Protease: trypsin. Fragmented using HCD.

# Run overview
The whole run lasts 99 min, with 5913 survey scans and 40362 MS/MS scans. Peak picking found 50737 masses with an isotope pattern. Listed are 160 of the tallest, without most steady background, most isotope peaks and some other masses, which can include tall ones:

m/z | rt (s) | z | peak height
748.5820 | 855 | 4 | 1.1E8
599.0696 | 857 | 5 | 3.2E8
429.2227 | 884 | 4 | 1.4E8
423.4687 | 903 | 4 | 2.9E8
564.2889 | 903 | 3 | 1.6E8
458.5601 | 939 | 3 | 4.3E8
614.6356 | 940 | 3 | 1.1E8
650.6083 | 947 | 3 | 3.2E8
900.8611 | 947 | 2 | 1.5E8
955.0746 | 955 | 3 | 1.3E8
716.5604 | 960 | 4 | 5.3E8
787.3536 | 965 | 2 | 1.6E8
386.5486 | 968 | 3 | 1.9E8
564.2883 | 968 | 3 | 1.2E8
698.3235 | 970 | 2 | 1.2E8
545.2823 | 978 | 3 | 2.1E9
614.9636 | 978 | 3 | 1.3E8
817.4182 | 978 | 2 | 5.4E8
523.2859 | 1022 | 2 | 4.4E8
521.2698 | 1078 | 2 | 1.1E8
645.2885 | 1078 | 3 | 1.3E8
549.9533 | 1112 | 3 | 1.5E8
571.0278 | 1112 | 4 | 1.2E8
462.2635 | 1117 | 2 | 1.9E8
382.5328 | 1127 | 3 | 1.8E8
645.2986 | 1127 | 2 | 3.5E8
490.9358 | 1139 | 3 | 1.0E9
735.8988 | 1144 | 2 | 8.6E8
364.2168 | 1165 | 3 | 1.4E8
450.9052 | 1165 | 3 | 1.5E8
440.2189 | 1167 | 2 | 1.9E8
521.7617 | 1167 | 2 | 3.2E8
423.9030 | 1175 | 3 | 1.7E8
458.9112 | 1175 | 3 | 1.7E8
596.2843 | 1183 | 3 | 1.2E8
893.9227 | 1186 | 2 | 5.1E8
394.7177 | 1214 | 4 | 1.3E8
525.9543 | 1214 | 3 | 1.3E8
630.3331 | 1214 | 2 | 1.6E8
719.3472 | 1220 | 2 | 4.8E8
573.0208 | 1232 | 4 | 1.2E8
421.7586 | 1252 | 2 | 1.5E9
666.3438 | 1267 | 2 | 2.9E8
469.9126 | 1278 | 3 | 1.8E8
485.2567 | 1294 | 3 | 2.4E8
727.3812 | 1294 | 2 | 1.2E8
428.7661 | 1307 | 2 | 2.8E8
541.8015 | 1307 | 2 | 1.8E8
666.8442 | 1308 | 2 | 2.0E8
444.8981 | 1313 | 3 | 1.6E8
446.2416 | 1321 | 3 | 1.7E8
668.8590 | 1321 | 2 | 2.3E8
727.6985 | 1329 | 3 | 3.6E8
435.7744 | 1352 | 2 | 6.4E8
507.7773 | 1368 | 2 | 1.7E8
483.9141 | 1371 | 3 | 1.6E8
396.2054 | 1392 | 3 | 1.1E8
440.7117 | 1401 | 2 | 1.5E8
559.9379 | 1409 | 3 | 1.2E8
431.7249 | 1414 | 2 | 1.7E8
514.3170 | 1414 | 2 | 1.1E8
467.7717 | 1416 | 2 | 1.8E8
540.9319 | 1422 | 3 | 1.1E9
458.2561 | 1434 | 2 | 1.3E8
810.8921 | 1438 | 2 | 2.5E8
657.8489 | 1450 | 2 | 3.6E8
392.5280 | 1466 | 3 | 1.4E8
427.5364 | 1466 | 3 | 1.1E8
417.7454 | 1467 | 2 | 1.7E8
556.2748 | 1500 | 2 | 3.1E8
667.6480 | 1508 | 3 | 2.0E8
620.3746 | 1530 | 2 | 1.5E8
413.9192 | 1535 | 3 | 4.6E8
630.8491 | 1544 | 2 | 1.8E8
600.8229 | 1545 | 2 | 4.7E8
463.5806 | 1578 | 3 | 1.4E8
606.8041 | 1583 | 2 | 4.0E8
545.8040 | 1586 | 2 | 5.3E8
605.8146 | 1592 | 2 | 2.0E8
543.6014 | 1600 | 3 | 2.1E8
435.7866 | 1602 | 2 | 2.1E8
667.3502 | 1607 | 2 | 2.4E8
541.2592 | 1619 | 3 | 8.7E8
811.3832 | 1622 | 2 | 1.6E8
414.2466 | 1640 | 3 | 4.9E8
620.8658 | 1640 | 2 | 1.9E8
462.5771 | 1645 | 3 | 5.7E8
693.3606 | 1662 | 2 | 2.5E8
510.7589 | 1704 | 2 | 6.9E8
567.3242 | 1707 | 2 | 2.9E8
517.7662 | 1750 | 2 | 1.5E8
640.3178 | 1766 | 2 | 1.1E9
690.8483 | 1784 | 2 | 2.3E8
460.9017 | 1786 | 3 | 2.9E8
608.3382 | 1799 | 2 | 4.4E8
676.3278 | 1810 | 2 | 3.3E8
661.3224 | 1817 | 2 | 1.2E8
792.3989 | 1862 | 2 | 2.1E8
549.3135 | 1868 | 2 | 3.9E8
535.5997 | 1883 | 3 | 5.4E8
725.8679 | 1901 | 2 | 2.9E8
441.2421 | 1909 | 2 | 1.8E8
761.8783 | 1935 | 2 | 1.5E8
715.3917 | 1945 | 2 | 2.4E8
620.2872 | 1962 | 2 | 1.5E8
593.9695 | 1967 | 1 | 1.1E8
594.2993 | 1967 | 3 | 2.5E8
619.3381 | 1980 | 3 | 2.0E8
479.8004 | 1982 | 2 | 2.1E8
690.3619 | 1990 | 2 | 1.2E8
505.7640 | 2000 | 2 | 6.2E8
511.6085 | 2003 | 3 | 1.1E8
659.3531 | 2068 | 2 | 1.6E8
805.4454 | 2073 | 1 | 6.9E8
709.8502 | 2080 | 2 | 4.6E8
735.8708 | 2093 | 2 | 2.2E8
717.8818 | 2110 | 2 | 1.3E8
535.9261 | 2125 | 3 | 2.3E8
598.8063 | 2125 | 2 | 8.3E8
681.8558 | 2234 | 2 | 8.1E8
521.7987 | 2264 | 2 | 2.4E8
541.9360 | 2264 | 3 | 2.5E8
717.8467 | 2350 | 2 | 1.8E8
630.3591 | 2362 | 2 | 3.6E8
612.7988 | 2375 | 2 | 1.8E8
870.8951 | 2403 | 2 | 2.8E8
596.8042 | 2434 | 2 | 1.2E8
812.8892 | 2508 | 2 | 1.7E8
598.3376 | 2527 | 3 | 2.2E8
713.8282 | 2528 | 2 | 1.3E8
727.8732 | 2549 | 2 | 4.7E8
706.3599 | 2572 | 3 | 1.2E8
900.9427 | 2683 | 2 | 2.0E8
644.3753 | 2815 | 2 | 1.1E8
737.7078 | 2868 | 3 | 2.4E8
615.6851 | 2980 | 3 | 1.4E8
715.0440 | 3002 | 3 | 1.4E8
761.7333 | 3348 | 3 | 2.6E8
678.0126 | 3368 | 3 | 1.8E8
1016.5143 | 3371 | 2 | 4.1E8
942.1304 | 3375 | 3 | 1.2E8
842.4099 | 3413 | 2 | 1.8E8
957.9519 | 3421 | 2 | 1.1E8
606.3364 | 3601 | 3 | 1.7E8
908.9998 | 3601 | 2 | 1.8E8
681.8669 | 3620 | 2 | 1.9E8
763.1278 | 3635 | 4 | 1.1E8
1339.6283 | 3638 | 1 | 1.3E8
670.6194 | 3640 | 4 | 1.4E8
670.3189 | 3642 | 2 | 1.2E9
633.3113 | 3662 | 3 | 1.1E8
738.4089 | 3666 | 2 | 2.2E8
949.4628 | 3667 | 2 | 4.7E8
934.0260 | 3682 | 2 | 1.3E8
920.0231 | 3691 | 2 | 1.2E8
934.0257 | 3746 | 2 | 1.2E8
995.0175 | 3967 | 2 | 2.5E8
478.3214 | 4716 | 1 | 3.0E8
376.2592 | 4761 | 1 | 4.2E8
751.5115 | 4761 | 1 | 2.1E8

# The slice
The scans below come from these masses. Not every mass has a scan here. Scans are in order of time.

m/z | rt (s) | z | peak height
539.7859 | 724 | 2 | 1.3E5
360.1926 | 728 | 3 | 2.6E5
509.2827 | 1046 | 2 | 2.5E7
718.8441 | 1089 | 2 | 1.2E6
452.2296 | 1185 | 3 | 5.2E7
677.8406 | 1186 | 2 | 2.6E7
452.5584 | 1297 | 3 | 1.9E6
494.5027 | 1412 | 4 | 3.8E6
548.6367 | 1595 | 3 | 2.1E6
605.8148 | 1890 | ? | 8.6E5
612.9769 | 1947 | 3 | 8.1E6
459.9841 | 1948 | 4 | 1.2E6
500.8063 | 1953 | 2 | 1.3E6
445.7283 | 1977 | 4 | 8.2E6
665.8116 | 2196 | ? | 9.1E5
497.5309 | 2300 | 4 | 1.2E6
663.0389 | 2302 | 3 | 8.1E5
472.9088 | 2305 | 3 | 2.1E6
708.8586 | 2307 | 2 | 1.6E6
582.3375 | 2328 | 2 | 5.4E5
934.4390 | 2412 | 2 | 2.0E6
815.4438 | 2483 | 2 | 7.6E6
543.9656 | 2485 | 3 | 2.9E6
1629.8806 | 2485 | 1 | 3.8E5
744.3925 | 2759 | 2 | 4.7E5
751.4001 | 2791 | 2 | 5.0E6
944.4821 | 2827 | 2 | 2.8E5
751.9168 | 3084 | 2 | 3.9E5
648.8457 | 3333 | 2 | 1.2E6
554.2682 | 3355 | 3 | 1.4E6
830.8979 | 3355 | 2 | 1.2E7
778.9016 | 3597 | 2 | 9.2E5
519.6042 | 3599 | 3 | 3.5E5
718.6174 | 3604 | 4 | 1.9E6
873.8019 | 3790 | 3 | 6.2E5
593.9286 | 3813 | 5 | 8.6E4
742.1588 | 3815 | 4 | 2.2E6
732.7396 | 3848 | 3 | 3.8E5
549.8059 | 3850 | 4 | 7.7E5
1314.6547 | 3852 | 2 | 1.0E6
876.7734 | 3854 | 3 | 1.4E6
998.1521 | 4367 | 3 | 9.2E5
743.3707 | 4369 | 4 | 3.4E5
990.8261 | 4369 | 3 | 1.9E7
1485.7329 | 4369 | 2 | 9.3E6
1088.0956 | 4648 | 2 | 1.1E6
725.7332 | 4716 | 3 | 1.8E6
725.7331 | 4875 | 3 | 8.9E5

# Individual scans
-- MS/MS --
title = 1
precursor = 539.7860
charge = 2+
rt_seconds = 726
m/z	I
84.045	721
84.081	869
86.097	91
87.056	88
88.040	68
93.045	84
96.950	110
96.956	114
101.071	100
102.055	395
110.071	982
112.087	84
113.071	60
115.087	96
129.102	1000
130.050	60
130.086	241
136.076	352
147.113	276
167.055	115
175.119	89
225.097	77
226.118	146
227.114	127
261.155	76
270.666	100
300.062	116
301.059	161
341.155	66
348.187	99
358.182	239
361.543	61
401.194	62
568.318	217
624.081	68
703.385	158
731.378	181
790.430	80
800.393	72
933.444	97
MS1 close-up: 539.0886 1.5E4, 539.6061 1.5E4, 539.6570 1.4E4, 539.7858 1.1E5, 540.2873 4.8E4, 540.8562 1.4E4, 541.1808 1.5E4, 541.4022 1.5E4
Ion assignments:
y1: 147.113
y2: 261.155
y3: 348.187
b3: 358.182
b5: 568.318
b6: 731.378
y1-H2O: 129.102
y1-NH3: 130.086
b2-NH3: 227.114
b3-NH3: 341.155
b7-NH3 2+: 401.194
a6: 703.385
imm. K-NH3: 84.081
imm. L/I: 86.097
imm. N: 87.056
imm. R-NH3: 112.087
imm. Y: 136.076
Putative peptide: SRNPIYSNK
Chance of being right: 0.99

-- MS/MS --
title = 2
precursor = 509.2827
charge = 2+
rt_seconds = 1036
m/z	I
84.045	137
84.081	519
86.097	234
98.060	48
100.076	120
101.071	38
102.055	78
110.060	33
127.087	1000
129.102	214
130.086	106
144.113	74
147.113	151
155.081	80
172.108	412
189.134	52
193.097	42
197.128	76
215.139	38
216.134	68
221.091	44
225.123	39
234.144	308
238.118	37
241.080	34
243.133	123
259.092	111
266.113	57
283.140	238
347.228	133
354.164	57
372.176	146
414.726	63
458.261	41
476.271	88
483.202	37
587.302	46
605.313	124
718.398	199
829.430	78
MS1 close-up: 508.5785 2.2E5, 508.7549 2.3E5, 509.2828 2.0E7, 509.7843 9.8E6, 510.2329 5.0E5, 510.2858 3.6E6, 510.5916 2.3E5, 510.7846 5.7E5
Ion assignments:
y1: 147.113
y2: 234.144
y3: 347.228
y4: 476.271
y5: 605.313
y6: 718.398
b1: 172.108
y1-H2O: 129.102
y1-NH3: 130.086
y2-H2O: 216.134
y4-H2O: 458.261
y5-H2O: 587.302
y7-NH3: 829.430
y7-H2O 2+: 414.726
b2-NH3: 283.140
a1: 144.113
IE-CO internal: 215.139
IE-H2O internal: 225.123
EE-H2O internal: 241.080
IE internal: 243.133
EE internal: 259.092
IEE-H2O internal: 354.164
IEE internal: 372.176
imm. E-H2O: 84.045
imm. K-NH3: 84.081
imm. L/I: 86.097
imm. Q: 101.071
imm. E: 102.055
Putative peptide: [Carbamyl]-KQIEELSK
Chance of being right: 0.60
Alternative assignments: K[Carbamyl]QIEELSK (0.30)

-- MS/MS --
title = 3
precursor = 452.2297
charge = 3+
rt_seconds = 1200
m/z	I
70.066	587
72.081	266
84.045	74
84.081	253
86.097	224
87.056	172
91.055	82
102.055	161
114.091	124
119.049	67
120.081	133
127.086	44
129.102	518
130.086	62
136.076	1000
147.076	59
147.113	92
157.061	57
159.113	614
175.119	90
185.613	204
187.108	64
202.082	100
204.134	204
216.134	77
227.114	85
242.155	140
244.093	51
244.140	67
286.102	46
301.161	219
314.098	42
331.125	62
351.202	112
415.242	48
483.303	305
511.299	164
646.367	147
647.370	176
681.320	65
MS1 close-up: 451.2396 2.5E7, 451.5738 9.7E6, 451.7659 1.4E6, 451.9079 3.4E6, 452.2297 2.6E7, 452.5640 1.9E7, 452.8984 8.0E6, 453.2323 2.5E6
Ion assignments:
y1: 147.113
y2: 204.134
y3: 351.202
y6: 681.320
b2: 244.140
b3: 301.161
b5: 511.299
y1-H2O: 129.102
y1-NH3: 130.086
y2-NH3: 187.108
b2-NH3: 227.114
a5: 483.303
SN internal: 202.082
NE internal: 244.093
SNE internal: 331.125
imm. P: 70.066
imm. E-H2O: 84.045
imm. K-NH3: 84.081
imm. L/I: 86.097
imm. N: 87.056
imm. E: 102.055
imm. F: 120.081
imm. Y: 136.076
Putative peptide: SRGPIYSNEFGK
Chance of being right: 0.99

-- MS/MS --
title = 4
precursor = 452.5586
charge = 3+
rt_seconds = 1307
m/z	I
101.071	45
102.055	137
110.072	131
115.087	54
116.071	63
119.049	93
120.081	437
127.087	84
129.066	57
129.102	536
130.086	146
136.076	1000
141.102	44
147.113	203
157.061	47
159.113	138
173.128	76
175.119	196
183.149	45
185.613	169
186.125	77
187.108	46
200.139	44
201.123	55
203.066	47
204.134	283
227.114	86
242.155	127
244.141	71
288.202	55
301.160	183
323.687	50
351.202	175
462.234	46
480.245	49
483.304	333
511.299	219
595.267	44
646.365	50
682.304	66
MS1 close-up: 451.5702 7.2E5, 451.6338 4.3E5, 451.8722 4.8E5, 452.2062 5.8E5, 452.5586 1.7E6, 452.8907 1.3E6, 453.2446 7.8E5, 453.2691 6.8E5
Against scan 3, the neutral mass is about 0.99 Da heavier. Recurring here: scan 3's b2, b3, b5, y1, y2 and y3. Moved by the same mass: scan 3's y6 to 682.304.
Ion assignments:
y1: 147.113
y2: 204.134
y3: 351.202
y4: 480.245
y5: 595.267
y6: 682.304
b2: 244.141
b3: 301.160
b5: 511.299
y1-H2O: 129.102
y1-NH3: 130.086
y2-H2O: 186.125
y2-NH3: 187.108
y4-H2O: 462.234
b2-NH3: 227.114
a5: 483.304
SN[Deamidated] internal: 203.066
imm. E: 102.055
imm. F: 120.081
imm. Y: 136.076
Putative peptide: SRGPIYSN[Deamidated]EFGK
Chance of being right: 0.99

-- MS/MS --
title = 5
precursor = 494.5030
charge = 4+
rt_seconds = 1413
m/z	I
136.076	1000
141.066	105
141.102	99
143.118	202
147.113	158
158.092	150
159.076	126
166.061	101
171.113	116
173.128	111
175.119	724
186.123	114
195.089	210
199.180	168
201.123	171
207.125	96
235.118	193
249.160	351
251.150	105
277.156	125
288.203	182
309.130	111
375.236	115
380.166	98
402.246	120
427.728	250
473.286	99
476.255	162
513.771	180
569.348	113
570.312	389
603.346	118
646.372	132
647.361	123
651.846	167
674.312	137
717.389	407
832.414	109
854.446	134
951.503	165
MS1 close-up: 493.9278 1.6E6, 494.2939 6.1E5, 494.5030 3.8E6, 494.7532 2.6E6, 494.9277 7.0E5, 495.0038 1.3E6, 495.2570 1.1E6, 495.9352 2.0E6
Ion assignments:
y1: 175.119
y3: 375.236
y5: 603.346
y6: 717.389
y7: 854.446
y7 2+: 427.728
y8: 951.503
y8 2+: 476.255
b4: 380.166
a2: 158.092
NGH internal: 309.130
Putative peptide: ANGHIFNVGNPHNEVTVR
Chance of being right: 0.90

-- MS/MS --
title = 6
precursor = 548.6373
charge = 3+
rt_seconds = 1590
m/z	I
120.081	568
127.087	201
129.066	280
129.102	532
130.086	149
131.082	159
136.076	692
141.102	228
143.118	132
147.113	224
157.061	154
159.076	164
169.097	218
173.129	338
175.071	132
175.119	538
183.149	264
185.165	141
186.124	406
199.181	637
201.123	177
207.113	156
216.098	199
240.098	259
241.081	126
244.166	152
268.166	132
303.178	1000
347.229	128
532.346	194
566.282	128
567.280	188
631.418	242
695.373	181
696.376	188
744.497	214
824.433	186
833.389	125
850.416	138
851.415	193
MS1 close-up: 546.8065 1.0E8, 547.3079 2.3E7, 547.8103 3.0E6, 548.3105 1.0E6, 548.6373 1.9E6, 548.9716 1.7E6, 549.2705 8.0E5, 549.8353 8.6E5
Ion assignments:
y1: 147.113
y3: 347.229
y4: 532.346
y5: 631.418
y6: 744.497
y1-H2O: 129.102
y1-NH3: 130.086
b2-NH3: 240.098
Putative peptide: QQSQEEAVIVK[Carbamidomethyl]LSK
Chance of being right: 0.40

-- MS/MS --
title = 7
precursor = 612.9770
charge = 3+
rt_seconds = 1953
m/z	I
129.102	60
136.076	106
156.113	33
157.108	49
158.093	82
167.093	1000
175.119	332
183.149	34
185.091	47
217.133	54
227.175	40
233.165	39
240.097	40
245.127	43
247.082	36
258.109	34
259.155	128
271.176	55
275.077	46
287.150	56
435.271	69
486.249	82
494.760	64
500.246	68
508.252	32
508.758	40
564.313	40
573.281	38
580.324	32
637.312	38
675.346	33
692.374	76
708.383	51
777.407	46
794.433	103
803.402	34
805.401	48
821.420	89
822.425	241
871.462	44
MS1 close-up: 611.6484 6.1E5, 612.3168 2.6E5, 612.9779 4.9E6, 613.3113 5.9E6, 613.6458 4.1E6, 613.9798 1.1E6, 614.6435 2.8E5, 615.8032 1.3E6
Ion assignments:
y1: 175.119
y3: 435.271
y4: 564.313
y5: 692.374
y6: 821.420
y7 2+: 508.252
b4: 580.324
b6: 708.383
b7: 822.425
b8 2+: 508.758
b9 2+: 573.281
b10 2+: 637.312
y1-H2O: 157.108
y1-NH3: 158.093
y2-NH3: 271.176
y5-NH3: 675.346
y6-H2O: 803.402
b2-NH3: 287.150
b7-NH3: 805.401
b8-NH3 2+: 500.246
a7: 794.433
EQ-H2O internal: 240.097
EQ internal: 258.109
imm. Y: 136.076
Putative peptide: RFYLAGNH[Carbamidomethyl]EQEFLR
Chance of being right: 0.90

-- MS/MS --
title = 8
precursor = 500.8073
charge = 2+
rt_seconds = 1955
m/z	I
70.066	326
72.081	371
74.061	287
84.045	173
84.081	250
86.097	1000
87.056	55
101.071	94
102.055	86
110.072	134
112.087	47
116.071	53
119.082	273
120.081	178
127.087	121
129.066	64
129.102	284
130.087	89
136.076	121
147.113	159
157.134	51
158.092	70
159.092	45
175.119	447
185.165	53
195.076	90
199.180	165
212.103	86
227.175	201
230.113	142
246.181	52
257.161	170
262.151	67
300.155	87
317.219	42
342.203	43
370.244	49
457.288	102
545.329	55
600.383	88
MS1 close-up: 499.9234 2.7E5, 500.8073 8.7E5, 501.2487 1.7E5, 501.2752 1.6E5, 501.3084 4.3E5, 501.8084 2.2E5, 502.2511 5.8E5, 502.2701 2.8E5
Ion assignments:
y1: 147.113
y2: 246.181
y3: 317.219
y5: 545.329
b2: 230.113
y1-H2O: 129.102
y1-NH3: 130.087
b2-H2O: 212.103
a1: 74.061
LDA internal: 300.155
ILD internal: 342.203
imm. V: 72.081
imm. Q-NH3: 84.045
imm. K-NH3: 84.081
imm. L/I: 86.097
imm. Q: 101.071
Putative peptide: TQLILDAVK
Chance of being right: 0.99

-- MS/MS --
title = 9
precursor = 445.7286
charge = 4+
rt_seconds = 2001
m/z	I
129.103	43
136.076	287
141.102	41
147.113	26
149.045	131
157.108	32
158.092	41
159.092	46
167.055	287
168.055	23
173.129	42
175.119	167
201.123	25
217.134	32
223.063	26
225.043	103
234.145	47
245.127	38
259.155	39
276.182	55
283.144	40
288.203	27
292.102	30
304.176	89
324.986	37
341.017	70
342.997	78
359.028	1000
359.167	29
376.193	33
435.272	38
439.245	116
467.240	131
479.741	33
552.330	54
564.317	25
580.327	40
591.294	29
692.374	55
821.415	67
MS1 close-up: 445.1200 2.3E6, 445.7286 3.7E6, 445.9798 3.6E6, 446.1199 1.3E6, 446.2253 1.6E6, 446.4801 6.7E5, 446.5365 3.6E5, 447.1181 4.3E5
Relative to scan 7, the neutral mass is about 57.02 Da lighter. Recurring here: scan 7's b4, y1, y3, y4, y5 and y6. Moved by the same mass, divided by the ion's charge: that scan's y7 2+ to 479.741.
Ion assignments:
y1: 175.119
y2: 288.203
y3: 435.272
y4: 564.317
y5: 692.374
y6: 821.415
y7 2+: 479.741
b2: 304.176
b3: 467.240
b4: 580.327
y1-H2O: 157.108
y1-NH3: 158.092
a2: 276.182
a3: 439.245
a4: 552.330
imm. Y: 136.076
Putative peptide: RFYLAGNHEQEFLR
Chance of being right: 0.99

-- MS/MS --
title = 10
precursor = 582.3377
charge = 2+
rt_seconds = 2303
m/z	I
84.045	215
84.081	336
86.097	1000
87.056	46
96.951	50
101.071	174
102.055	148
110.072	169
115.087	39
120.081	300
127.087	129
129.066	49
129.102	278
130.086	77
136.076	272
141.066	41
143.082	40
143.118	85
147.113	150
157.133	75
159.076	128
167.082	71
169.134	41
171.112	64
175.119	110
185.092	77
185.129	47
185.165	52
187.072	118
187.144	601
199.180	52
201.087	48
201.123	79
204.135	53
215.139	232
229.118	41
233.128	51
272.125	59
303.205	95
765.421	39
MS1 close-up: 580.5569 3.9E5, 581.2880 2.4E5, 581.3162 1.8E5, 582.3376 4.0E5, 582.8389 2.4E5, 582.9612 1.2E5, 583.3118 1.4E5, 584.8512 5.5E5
Ion assignments:
y1: 147.113
y3: 303.205
y7: 765.421
b2: 215.139
y1-H2O: 129.102
y1-NH3: 130.086
a2: 187.144
AA-CO internal: 115.087
AA internal: 143.082
IA-CO internal: 157.133
IA internal: 185.129
AE internal: 201.087
AAE internal: 272.125
imm. E-H2O: 84.045
imm. K-NH3: 84.081
imm. L/I: 86.097
imm. E: 102.055
imm. Y: 136.076
Putative peptide: TLIAAEYVGVK
Chance of being right: 0.90

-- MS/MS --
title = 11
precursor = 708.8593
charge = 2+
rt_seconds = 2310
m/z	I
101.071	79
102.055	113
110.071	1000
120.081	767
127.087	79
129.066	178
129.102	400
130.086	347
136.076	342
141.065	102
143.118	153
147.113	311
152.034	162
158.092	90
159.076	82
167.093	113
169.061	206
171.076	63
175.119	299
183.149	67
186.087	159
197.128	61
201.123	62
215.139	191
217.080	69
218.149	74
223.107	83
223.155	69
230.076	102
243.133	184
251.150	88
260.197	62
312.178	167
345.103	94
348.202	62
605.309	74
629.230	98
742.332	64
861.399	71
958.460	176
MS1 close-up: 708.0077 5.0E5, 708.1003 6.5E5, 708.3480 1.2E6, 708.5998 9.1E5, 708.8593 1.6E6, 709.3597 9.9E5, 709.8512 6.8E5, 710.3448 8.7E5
Ion assignments:
y1: 147.113
y2: 260.197
b2: 230.076
b3: 345.103
b5: 629.230
y1-H2O: 129.102
y1-NH3: 130.086
imm. H: 110.071
imm. F: 120.081
Putative peptide: DNDFHLLSGSAIK
Chance of being right: 0.90

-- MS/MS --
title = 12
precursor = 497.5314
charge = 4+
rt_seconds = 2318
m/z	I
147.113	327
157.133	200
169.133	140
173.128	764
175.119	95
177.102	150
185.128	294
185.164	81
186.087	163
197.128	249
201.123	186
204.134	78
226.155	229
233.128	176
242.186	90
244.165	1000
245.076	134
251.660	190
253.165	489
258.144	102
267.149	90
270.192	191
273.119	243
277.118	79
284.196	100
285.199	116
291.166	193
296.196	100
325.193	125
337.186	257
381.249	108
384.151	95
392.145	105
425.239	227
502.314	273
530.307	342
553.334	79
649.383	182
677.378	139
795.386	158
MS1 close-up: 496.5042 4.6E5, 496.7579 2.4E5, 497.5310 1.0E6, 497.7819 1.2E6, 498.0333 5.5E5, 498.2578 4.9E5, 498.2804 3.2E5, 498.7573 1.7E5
Ion assignments:
y1: 147.113
y2: 244.165
b2: 270.192
b4: 530.307
b5: 677.378
y2-H2O: 226.155
y5-H2O: 553.334
b2-NH3: 253.165
b3-H2O 2+: 175.119
a4: 502.314
a5: 649.383
SGQ internal: 273.119
PVLD internal: 425.239
Putative peptide: LRPYFESGQLKPVLDPK
Chance of being right: 0.85

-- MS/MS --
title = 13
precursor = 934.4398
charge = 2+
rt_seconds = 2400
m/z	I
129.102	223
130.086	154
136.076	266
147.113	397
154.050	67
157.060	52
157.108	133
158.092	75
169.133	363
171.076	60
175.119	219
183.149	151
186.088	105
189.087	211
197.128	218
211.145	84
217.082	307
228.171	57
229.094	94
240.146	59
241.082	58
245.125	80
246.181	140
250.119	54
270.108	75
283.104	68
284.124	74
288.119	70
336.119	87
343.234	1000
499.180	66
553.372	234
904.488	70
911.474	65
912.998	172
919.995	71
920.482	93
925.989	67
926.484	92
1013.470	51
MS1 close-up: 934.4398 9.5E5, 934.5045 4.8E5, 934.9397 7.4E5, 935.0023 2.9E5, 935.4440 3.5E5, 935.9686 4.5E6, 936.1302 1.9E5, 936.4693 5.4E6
Ion assignments:
y1: 147.113
y2: 246.181
y3: 343.234
y5: 553.372
b2: 217.082
b3: 288.119
y1-H2O: 129.102
y1-NH3: 130.086
y2-H2O: 228.171
b3-H2O: 270.108
b5-NH3: 499.180
a2: 189.087
AN-CO internal: 158.092
PV-CO internal: 169.133
PI-CO internal: 183.149
AN internal: 186.088
PV internal: 197.128
PI internal: 211.145
NN internal: 229.094
YGD internal: 336.119
imm. Y: 136.076
Putative peptide: SEANNYDSVYGDPIPVK
Chance of being right: 0.90

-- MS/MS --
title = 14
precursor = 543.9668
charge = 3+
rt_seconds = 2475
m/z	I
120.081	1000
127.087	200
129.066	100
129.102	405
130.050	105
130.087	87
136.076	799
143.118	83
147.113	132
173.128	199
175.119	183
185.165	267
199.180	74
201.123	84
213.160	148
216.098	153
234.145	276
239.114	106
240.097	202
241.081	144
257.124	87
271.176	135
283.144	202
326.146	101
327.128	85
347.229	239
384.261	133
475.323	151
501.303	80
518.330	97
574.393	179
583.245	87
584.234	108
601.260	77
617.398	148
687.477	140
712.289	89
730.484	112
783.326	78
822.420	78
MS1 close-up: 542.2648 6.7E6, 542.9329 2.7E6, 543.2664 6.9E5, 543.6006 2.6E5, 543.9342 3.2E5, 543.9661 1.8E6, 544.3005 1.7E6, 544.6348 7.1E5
Ion assignments:
y1: 147.113
y2: 234.145
y3: 347.229
y4: 518.330
y5: 617.398
y6: 730.484
b2: 257.124
b5: 601.260
y1-H2O: 129.102
y1-NH3: 130.087
y4-NH3: 501.303
b2-H2O: 239.114
b2-NH3: 240.097
b3-H2O: 326.146
b3-NH3: 327.128
b5-H2O: 583.245
b5-NH3: 584.234
b6-H2O: 712.289
b7-H2O: 783.326
IVK[Carbamyl] internal: 384.261
Putative peptide: QQSQEEAVIVK[Carbamyl]LSK
Chance of being right: 0.90

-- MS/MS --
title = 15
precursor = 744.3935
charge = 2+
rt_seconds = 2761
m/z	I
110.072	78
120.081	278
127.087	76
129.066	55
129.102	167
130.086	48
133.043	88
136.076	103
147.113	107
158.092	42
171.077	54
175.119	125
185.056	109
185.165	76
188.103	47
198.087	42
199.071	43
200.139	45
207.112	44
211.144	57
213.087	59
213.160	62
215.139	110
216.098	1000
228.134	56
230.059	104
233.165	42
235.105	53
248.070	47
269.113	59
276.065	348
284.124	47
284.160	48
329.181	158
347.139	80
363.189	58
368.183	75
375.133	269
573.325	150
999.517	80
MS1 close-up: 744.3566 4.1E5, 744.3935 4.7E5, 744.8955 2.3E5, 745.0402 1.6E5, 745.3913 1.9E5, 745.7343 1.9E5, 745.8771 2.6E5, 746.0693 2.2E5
Ion assignments:
y1: 147.113
y3: 363.189
y5: 573.325
b2: 276.065
b3: 375.133
y1-H2O: 129.102
y1-NH3: 130.086
a1: 133.043
a2: 248.070
a3: 347.139
INT internal: 329.181
Putative peptide: C[Carbamidomethyl]DVIVINTPLTDK
Chance of being right: 0.90

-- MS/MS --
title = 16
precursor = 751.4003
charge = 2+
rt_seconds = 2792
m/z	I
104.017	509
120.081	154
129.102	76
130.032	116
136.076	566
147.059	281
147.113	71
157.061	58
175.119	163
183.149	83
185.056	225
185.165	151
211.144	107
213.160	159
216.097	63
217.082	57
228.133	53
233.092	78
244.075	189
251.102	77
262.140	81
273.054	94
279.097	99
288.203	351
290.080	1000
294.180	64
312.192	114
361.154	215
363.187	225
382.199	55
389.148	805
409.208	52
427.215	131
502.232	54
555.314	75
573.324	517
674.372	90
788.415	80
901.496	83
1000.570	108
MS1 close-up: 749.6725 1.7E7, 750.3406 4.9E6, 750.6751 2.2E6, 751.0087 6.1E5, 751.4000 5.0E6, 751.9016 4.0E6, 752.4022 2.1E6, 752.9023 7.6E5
Ion assignments: none
Putative peptide: none found

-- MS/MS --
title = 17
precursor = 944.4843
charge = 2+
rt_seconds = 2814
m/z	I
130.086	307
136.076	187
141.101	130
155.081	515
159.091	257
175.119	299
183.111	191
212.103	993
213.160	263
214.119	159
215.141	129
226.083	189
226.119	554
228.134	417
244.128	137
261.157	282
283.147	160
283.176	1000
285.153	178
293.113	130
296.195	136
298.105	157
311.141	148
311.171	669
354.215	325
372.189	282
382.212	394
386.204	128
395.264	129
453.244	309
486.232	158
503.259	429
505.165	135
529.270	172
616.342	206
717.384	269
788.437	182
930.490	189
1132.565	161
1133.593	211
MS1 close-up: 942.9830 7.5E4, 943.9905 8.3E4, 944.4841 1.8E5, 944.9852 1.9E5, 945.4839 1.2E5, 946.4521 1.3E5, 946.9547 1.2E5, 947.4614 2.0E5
Ion assignments:
y2: 261.157
y4: 503.259
y5: 616.342
y6: 717.384
y7: 788.437
y9: 930.490
y11: 1132.565
y1-NH3: 130.086
y2-NH3: 244.128
y3-NH3: 372.189
y4-NH3: 486.232
PGG internal: 212.103
GGV internal: 214.119
GVA internal: 228.134
PGGV internal: 311.171
PGGVA internal: 382.212
PGGVAA internal: 453.244
Putative peptide: TTPGGVAATMAAAATLNQNK
Chance of being right: 0.90

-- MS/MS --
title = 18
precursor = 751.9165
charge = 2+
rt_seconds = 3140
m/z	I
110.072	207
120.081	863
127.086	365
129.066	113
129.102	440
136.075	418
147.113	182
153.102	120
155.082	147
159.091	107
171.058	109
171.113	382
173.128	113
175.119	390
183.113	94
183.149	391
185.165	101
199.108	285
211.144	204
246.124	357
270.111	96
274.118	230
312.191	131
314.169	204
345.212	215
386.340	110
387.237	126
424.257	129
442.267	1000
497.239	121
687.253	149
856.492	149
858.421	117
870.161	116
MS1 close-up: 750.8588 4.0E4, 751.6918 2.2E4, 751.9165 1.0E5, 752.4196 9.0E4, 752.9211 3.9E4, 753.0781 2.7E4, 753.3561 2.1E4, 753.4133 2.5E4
Ion assignments:
y1: 147.113
y3: 345.212
y4: 442.267
y8: 856.492
b2: 199.108
b3: 312.191
y1-H2O: 129.102
y4-H2O: 424.257
a2: 171.113
PG-CO internal: 127.086
PG internal: 155.082
PI-CO internal: 183.149
PI internal: 211.144
imm. F: 120.081
Putative peptide: TPIFTSPGFLPPTK
Chance of being right: 0.90

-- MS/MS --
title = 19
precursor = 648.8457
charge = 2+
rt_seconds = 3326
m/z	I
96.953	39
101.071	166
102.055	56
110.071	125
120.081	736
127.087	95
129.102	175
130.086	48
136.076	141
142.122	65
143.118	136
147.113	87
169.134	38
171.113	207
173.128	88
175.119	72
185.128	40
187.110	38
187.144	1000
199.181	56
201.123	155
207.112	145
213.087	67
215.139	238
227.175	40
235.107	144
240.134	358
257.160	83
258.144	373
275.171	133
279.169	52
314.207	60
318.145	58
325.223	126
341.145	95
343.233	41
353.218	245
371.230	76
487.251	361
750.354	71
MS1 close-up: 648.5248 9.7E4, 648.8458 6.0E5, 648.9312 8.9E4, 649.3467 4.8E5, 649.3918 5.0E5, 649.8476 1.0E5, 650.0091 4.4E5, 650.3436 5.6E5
Ion assignments:
y1: 147.113
y2: 275.171
y4: 487.251
b2: 215.139
y1-H2O: 129.102
y1-NH3: 130.086
y2-H2O: 257.160
y2-NH3: 258.144
a2: 187.144
FS-CO internal: 207.112
PD internal: 213.087
FS internal: 235.107
PDQ internal: 341.145
imm. Q: 101.071
imm. F: 120.081
Putative peptide: TIFSFTLPDQK
Chance of being right: 0.90

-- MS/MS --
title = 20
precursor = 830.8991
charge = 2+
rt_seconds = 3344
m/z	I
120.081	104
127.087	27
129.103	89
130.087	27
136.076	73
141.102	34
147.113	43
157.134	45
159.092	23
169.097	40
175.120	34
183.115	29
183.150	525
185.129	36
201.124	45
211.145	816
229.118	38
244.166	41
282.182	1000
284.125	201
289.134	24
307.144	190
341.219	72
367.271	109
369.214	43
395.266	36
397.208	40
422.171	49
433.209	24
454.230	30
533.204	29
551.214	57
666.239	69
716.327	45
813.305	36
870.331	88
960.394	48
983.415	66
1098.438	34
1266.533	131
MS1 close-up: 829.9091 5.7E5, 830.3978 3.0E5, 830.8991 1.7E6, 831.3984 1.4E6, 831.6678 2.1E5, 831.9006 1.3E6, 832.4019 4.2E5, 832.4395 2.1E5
Ion assignments:
y1: 147.113
y2: 307.144
y3: 422.171
y4: 551.214
y5: 666.239
y6: 813.305
y7: 870.331
y8: 983.415
y9: 1098.438
y11: 1266.533
b2: 211.145
b3: 282.182
b4: 395.266
y1-H2O: 129.103
y1-NH3: 130.087
y2-H2O: 289.134
y4-H2O: 533.204
a2: 183.150
a4: 367.271
PA-CO internal: 141.102
LA-CO internal: 157.134
PA internal: 169.097
LA internal: 185.129
DL-CO internal: 201.124
DL internal: 229.118
PAD internal: 284.125
IPAD internal: 397.208
DLGF internal: 433.209
PADLG internal: 454.230
imm. F: 120.081
Putative peptide: PLAIPADLGFDEDC[Carbamidomethyl]K
Chance of being right: 0.99

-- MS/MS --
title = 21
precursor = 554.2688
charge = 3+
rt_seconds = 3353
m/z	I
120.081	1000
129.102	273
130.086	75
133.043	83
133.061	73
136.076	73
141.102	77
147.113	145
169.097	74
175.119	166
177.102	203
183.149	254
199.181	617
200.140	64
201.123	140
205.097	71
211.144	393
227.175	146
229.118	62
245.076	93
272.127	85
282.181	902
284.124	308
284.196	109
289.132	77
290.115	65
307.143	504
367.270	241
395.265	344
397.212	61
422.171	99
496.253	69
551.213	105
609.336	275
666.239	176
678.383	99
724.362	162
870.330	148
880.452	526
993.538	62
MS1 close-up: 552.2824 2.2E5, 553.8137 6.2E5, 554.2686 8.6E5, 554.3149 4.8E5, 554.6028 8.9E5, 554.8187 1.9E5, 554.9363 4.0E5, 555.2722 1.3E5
Same neutral mass as scan 20, in a different charge state and at about the same time. The peaks in common include scan 20's b3, b4, y1, y2, y3, y4, y5 and y7.
Ion assignments:
y1: 147.113
y2: 307.143
y3: 422.171
y4: 551.213
y5: 666.239
y7: 870.330
b2: 211.144
b3: 282.181
b4: 395.265
b7: 678.383
y1-H2O: 129.102
y1-NH3: 130.086
y2-H2O: 289.132
y2-NH3: 290.115
a2: 183.149
a4: 367.270
PA-CO internal: 141.102
PA internal: 169.097
GF-CO internal: 177.102
DL-CO internal: 201.123
GF internal: 205.097
DL internal: 229.118
DE internal: 245.076
PAD internal: 284.124
imm. F: 120.081
imm. C(cam): 133.043
Putative peptide: PLAIPADLGFDEDC[Carbamidomethyl]K
Chance of being right: 0.99

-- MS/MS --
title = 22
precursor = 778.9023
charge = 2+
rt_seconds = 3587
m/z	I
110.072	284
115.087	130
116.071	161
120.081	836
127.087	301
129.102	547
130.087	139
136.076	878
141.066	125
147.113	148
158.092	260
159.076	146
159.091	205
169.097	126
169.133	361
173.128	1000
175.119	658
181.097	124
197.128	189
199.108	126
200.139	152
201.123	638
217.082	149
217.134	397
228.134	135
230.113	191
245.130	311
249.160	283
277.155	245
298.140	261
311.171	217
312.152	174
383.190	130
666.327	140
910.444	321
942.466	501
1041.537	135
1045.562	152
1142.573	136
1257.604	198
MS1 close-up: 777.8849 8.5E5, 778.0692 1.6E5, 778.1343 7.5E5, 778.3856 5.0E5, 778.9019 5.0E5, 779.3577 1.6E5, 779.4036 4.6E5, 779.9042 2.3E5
Ion assignments:
y1: 175.119
y8: 942.466
y9: 1041.537
y10: 1142.573
y11: 1257.604
b2: 201.123
y1-NH3: 158.092
a2: 173.128
GT-H2O internal: 141.066
GT internal: 159.076
DT internal: 217.082
imm. F: 120.081
imm. Y: 136.076
Putative peptide: SLVDTVYGTELGFR
Chance of being right: 0.90

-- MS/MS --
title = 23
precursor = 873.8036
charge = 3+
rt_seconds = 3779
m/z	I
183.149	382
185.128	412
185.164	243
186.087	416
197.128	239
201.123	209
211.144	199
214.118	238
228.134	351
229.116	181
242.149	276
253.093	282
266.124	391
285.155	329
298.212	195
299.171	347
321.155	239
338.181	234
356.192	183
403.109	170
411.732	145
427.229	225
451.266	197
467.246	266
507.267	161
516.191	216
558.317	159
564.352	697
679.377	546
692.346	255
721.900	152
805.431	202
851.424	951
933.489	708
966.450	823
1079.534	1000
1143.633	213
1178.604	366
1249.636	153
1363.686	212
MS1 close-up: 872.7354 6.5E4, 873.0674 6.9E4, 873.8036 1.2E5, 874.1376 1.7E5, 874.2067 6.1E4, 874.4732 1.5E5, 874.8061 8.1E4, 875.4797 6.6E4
Ion assignments:
y2: 338.181
y3: 451.266
y4: 564.352
y5: 679.377
y7: 851.424
y8: 966.450
y9: 1079.534
y10: 1178.604
y11: 1249.636
y12: 1363.686
b3: 242.149
b4: 356.192
b5: 427.229
b8: 805.431
b9: 933.489
b9 2+: 467.246
b11: 1143.633
y2-NH3: 321.155
PI-CO internal: 183.149
AL internal: 185.128
NA internal: 186.087
ID-CO internal: 201.123
PI internal: 211.144
VN internal: 214.118
IN internal: 228.134
ID internal: 229.116
QH internal: 266.124
AVN internal: 285.155
NAL internal: 299.171
DGDD internal: 403.109
LQHQ internal: 507.267
Putative peptide: AAVNALQHQPIINAVIDGDDIIYR
Chance of being right: 0.99

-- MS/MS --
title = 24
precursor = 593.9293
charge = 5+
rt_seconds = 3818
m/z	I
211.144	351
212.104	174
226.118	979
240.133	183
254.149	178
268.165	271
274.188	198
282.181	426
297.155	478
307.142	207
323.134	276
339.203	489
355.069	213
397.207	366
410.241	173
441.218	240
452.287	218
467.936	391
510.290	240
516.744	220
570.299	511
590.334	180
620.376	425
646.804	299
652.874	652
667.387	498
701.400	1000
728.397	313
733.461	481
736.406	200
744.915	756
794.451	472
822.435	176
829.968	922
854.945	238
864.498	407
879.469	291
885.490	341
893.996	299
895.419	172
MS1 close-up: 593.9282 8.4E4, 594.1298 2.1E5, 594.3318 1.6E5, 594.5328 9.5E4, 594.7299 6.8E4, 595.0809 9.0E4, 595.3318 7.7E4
Ion assignments:
y3: 441.218
y5: 667.387
y7: 879.469
y11 2+: 652.874
y12 2+: 701.400
y12 3+: 467.936
y13 2+: 744.915
y14 2+: 794.451
y15 2+: 829.968
y16 2+: 893.996
b2: 211.144
b5: 452.287
b7: 620.376
b8: 733.461
b9: 864.498
y13-NH3 2+: 736.406
y16-NH3 2+: 885.490
PQ internal: 226.118
APA internal: 240.133
PLG internal: 268.165
PAL internal: 282.181
PQA internal: 297.155
PLGA internal: 339.203
Putative peptide: LPLGAPALMMSPQAVSPGLVRPDLLHER
Chance of being right: 0.99

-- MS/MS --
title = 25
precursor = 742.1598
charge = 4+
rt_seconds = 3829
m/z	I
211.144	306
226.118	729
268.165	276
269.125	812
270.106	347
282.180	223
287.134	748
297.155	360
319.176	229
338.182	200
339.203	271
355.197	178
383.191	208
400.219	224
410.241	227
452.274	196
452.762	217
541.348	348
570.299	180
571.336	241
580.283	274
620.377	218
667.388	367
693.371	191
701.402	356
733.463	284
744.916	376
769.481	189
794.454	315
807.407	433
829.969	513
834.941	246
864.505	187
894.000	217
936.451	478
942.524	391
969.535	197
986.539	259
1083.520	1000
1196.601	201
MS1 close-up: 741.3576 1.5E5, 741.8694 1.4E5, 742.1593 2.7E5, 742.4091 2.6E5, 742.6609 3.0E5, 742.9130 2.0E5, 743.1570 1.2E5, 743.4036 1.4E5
The same neutral mass as scan 24, at another charge and at about the same time. Recurring here: scan 24's b8, b9, y5, y12 2+, y13 2+, y14 2+, y15 2+ and y16 2+.
Ion assignments:
y5: 667.388
y12 2+: 701.402
y13 2+: 744.916
y14 2+: 794.454
y15 2+: 829.969
y16 2+: 894.000
y17 2+: 942.524
b2: 211.144
b7: 620.377
b8: 733.463
b9: 864.505
y2-NH3: 287.134
GAP internal: 226.118
PLG internal: 268.165
PAL internal: 282.180
PQA internal: 297.155
PLGA internal: 339.203
AVSP internal: 355.197
Putative peptide: LPLGAPALMMSPQAVSPGLVRPDLLHER
Chance of being right: 0.90

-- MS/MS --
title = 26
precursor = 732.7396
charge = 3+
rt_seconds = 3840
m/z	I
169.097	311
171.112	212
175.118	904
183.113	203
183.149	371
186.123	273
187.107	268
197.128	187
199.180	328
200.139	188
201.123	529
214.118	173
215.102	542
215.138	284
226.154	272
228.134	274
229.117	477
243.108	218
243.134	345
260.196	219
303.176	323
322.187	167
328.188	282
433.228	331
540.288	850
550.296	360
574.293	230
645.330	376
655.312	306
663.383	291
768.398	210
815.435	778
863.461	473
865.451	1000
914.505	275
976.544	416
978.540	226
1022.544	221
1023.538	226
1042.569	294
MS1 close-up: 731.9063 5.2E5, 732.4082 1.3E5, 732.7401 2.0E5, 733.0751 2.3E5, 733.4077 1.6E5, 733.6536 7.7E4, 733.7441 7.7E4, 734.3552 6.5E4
Ion assignments:
y1: 175.118
y4: 540.288
y5: 655.312
y6: 768.398
y7: 865.451
y7 2+: 433.228
y8: 978.540
b2: 229.117
b5: 550.296
b6: 663.383
b8: 863.461
b9: 976.544
a2: 201.123
EI-CO internal: 215.138
EI internal: 243.134
IAH internal: 322.187
Putative peptide: VEIAHIAELIELPIDHVER
Chance of being right: 0.99

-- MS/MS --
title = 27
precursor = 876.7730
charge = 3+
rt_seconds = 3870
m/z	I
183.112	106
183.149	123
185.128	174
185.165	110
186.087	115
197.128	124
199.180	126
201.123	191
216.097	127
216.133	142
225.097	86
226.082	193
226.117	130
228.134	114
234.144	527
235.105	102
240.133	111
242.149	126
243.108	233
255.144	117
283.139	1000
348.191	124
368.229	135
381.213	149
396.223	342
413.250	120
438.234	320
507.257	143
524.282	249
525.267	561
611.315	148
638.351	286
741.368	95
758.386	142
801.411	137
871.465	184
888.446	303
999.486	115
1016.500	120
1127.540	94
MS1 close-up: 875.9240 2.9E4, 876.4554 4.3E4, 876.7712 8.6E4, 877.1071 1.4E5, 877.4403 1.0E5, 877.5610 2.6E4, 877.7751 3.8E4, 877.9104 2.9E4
Ion assignments:
y2: 234.144
y3: 381.213
y4: 438.234
y5: 525.267
y6: 638.351
y7: 801.411
y8: 888.446
y9: 1016.500
b3: 283.139
b4: 396.223
b5: 524.282
b6: 611.315
b7: 758.386
b8: 871.465
y2-H2O: 216.133
y10-NH3: 1127.540
b5-NH3: 507.257
a3: 255.144
a4: 368.229
LS-H2O internal: 183.112
GQ internal: 186.087
LS internal: 201.123
QS internal: 216.097
QL internal: 242.149
NQ internal: 243.108
SFL internal: 348.191
Putative peptide: PGQLQSFLLSGNQNQQSYLSGFSK
Chance of being right: 0.99

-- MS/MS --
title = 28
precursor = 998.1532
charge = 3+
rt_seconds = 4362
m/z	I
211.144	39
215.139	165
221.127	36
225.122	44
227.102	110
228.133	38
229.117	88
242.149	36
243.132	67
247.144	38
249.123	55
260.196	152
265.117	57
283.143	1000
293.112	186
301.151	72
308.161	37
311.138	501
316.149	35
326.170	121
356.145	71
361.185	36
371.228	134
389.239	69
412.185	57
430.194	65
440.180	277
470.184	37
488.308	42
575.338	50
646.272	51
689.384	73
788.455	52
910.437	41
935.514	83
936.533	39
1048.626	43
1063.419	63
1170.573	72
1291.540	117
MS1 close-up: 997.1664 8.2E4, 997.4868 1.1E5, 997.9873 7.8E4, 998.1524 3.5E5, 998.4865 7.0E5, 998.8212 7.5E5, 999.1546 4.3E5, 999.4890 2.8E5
Ion assignments:
y2: 260.196
y3: 389.239
y4: 488.308
y5: 575.338
y6: 689.384
y7: 788.455
y8: 935.514
b2: 311.138
b3: 440.180
y3-H2O: 371.228
a2: 283.143
a3: 412.185
IT internal: 215.139
EI-H2O internal: 225.122
PE internal: 227.102
DL internal: 229.117
QL internal: 242.149
EI internal: 243.132
FV internal: 247.144
YE-CO internal: 265.117
YE internal: 293.112
VNS internal: 301.151
SVE internal: 316.149
PEE internal: 356.145
FVN internal: 361.185
NSVE internal: 430.194
PEEN internal: 470.184
Putative peptide: FYEITPEENSQLQDLDIFVNSVEIK and a sodium ion in place of a proton (+21.982 Da), position not fixed by the fragments
Chance of being right: 0.40

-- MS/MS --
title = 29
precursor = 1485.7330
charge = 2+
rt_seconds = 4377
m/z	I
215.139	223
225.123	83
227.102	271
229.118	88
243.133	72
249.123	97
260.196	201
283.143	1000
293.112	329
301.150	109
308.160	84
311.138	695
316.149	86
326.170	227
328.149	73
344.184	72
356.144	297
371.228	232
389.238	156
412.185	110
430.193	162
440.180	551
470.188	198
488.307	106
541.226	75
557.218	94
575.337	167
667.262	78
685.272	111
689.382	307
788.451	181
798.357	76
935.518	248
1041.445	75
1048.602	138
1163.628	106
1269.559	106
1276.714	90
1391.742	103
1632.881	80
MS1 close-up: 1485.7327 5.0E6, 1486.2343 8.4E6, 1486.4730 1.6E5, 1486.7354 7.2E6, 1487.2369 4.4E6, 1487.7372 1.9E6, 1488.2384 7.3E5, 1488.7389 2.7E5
Ion assignments:
y2: 260.196
y3: 389.238
y4: 488.307
y5: 575.337
y6: 689.382
y7: 788.451
y8: 935.518
y9: 1048.602
y10: 1163.628
y11: 1276.714
y12: 1391.742
y14: 1632.881
b2: 311.138
b3: 440.180
y3-H2O: 371.228
a2: 283.143
a3: 412.185
IT internal: 215.139
EI-H2O internal: 225.123
PE internal: 227.102
DL internal: 229.118
EI internal: 243.133
YE internal: 293.112
VNS internal: 301.150
SVE internal: 316.149
TPE internal: 328.149
PEE internal: 356.144
NSVE internal: 430.193
PEEN internal: 470.188
PEENS internal: 557.218
Putative peptide: FYEITPEENSQLQDLDIFVNSVEIK
Chance of being right: 0.99

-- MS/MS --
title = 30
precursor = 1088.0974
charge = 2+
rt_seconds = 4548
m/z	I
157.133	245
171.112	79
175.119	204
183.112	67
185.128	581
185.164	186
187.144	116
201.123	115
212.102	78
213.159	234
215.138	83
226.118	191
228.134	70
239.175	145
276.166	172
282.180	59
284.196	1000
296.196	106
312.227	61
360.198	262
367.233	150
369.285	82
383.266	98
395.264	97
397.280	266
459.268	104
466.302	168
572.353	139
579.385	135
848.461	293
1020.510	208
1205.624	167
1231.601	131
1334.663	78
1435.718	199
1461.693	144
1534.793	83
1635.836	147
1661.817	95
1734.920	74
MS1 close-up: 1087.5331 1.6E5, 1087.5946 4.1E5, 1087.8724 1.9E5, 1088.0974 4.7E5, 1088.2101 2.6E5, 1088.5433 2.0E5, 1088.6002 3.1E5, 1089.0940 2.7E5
Ion assignments:
y1: 175.119
b2: 185.128
b3: 284.196
b4: 397.280
y13-NH3: 1461.693
y15-NH3: 1661.817
b6-H2O: 579.385
a2: 157.133
a4: 369.285
VIV internal: 312.227
Putative peptide: AIVIVTVNEGKGDFELVSQR selected as M+1
Chance of being right: 0.60

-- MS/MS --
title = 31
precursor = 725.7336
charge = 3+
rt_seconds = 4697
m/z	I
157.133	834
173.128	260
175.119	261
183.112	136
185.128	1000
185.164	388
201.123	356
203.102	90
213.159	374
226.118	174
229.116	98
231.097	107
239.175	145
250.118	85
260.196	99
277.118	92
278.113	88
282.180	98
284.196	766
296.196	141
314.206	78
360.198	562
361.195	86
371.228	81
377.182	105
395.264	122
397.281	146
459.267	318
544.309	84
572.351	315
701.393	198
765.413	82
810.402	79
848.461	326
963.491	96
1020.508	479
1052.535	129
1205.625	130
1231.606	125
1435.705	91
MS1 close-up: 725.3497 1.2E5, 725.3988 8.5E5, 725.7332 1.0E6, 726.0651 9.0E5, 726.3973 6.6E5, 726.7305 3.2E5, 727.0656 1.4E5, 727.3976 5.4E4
Ion assignments:
y1: 175.119
b2: 185.128
b3: 284.196
b4: 397.281
a2: 157.133
IVT-H2O internal: 296.196
IVT internal: 314.206
Putative peptide: AIVIVTVNEGKGDFELVSQR selected as M+1
Chance of being right: 0.40

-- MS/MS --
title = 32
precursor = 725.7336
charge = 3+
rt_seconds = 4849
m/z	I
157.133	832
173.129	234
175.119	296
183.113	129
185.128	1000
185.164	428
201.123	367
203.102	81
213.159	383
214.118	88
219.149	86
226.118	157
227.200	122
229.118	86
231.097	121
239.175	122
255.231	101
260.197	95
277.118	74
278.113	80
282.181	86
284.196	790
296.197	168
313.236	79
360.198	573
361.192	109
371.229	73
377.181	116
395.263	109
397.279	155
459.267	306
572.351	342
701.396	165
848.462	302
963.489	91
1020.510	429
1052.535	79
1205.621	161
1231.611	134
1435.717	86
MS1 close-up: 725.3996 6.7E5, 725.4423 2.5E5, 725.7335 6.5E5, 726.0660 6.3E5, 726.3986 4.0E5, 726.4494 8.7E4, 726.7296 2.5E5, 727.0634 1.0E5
Ion assignments:
y1: 175.119
b2: 185.128
b3: 284.196
b4: 397.279
a2: 157.133
Putative peptide: AIVIVTVNEGKGDFELVSQR selected as M+1
Chance of being right: 0.40

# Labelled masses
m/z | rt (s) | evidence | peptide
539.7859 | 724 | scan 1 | SRNPIYSNK
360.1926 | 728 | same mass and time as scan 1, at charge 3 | SRNPIYSNK
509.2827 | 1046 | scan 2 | [Carbamyl]-KQIEELSK (site uncertain)
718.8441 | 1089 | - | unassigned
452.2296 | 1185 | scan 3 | SRGPIYSNEFGK
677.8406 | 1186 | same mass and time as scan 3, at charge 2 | SRGPIYSNEFGK
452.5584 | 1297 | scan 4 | SRGPIYSN[Deamidated]EFGK
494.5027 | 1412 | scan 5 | ANGHIFNVGNPHNEVTVR
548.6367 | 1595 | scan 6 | QQSQEEAVIVK[Carbamidomethyl]LSK (only a guess)
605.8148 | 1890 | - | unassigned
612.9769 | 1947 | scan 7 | RFYLAGNH[Carbamidomethyl]EQEFLR
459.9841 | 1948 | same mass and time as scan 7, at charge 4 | RFYLAGNH[Carbamidomethyl]EQEFLR
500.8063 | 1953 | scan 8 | TQLILDAVK
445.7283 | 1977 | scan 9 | RFYLAGNHEQEFLR
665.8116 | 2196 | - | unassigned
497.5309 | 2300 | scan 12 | LRPYFESGQLKPVLDPK
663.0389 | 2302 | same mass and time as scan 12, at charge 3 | LRPYFESGQLKPVLDPK
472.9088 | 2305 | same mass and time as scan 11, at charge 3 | DNDFHLLSGSAIK
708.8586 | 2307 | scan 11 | DNDFHLLSGSAIK
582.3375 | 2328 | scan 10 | TLIAAEYVGVK
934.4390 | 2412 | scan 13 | SEANNYDSVYGDPIPVK
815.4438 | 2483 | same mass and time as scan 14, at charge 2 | QQSQEEAVIVK[Carbamyl]LSK
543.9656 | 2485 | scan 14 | QQSQEEAVIVK[Carbamyl]LSK
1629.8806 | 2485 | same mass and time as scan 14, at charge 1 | QQSQEEAVIVK[Carbamyl]LSK
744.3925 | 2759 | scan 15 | C[Carbamidomethyl]DVIVINTPLTDK
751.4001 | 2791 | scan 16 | unassigned
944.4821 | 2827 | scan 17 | TTPGGVAATMAAAATLNQNK
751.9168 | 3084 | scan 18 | TPIFTSPGFLPPTK
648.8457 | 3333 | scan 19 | TIFSFTLPDQK
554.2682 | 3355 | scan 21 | PLAIPADLGFDEDC[Carbamidomethyl]K
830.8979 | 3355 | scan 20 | PLAIPADLGFDEDC[Carbamidomethyl]K
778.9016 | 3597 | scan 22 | SLVDTVYGTELGFR
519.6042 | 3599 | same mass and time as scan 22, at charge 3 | SLVDTVYGTELGFR
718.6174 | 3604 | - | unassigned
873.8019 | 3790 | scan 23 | AAVNALQHQPIINAVIDGDDIIYR
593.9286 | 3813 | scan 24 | LPLGAPALMMSPQAVSPGLVRPDLLHER
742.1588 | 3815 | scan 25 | LPLGAPALMMSPQAVSPGLVRPDLLHER
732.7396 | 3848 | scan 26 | VEIAHIAELIELPIDHVER
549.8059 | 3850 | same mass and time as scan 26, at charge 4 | VEIAHIAELIELPIDHVER
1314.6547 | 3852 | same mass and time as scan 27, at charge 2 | PGQLQSFLLSGNQNQQSYLSGFSK
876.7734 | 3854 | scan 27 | PGQLQSFLLSGNQNQQSYLSGFSK
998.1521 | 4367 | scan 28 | FYEITPEENSQLQDLDIFVNSVEIK + a sodium ion in place of a proton (+21.982 Da) (site open) (only a guess)
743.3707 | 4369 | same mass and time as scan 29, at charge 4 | FYEITPEENSQLQDLDIFVNSVEIK
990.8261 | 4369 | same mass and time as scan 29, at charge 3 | FYEITPEENSQLQDLDIFVNSVEIK
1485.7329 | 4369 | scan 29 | FYEITPEENSQLQDLDIFVNSVEIK
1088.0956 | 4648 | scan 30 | AIVIVTVNEGKGDFELVSQR selected as M+1 (uncertain)
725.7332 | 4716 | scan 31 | AIVIVTVNEGKGDFELVSQR selected as M+1 (only a guess)
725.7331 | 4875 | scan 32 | AIVIVTVNEGKGDFELVSQR selected as M+1 (only a guess)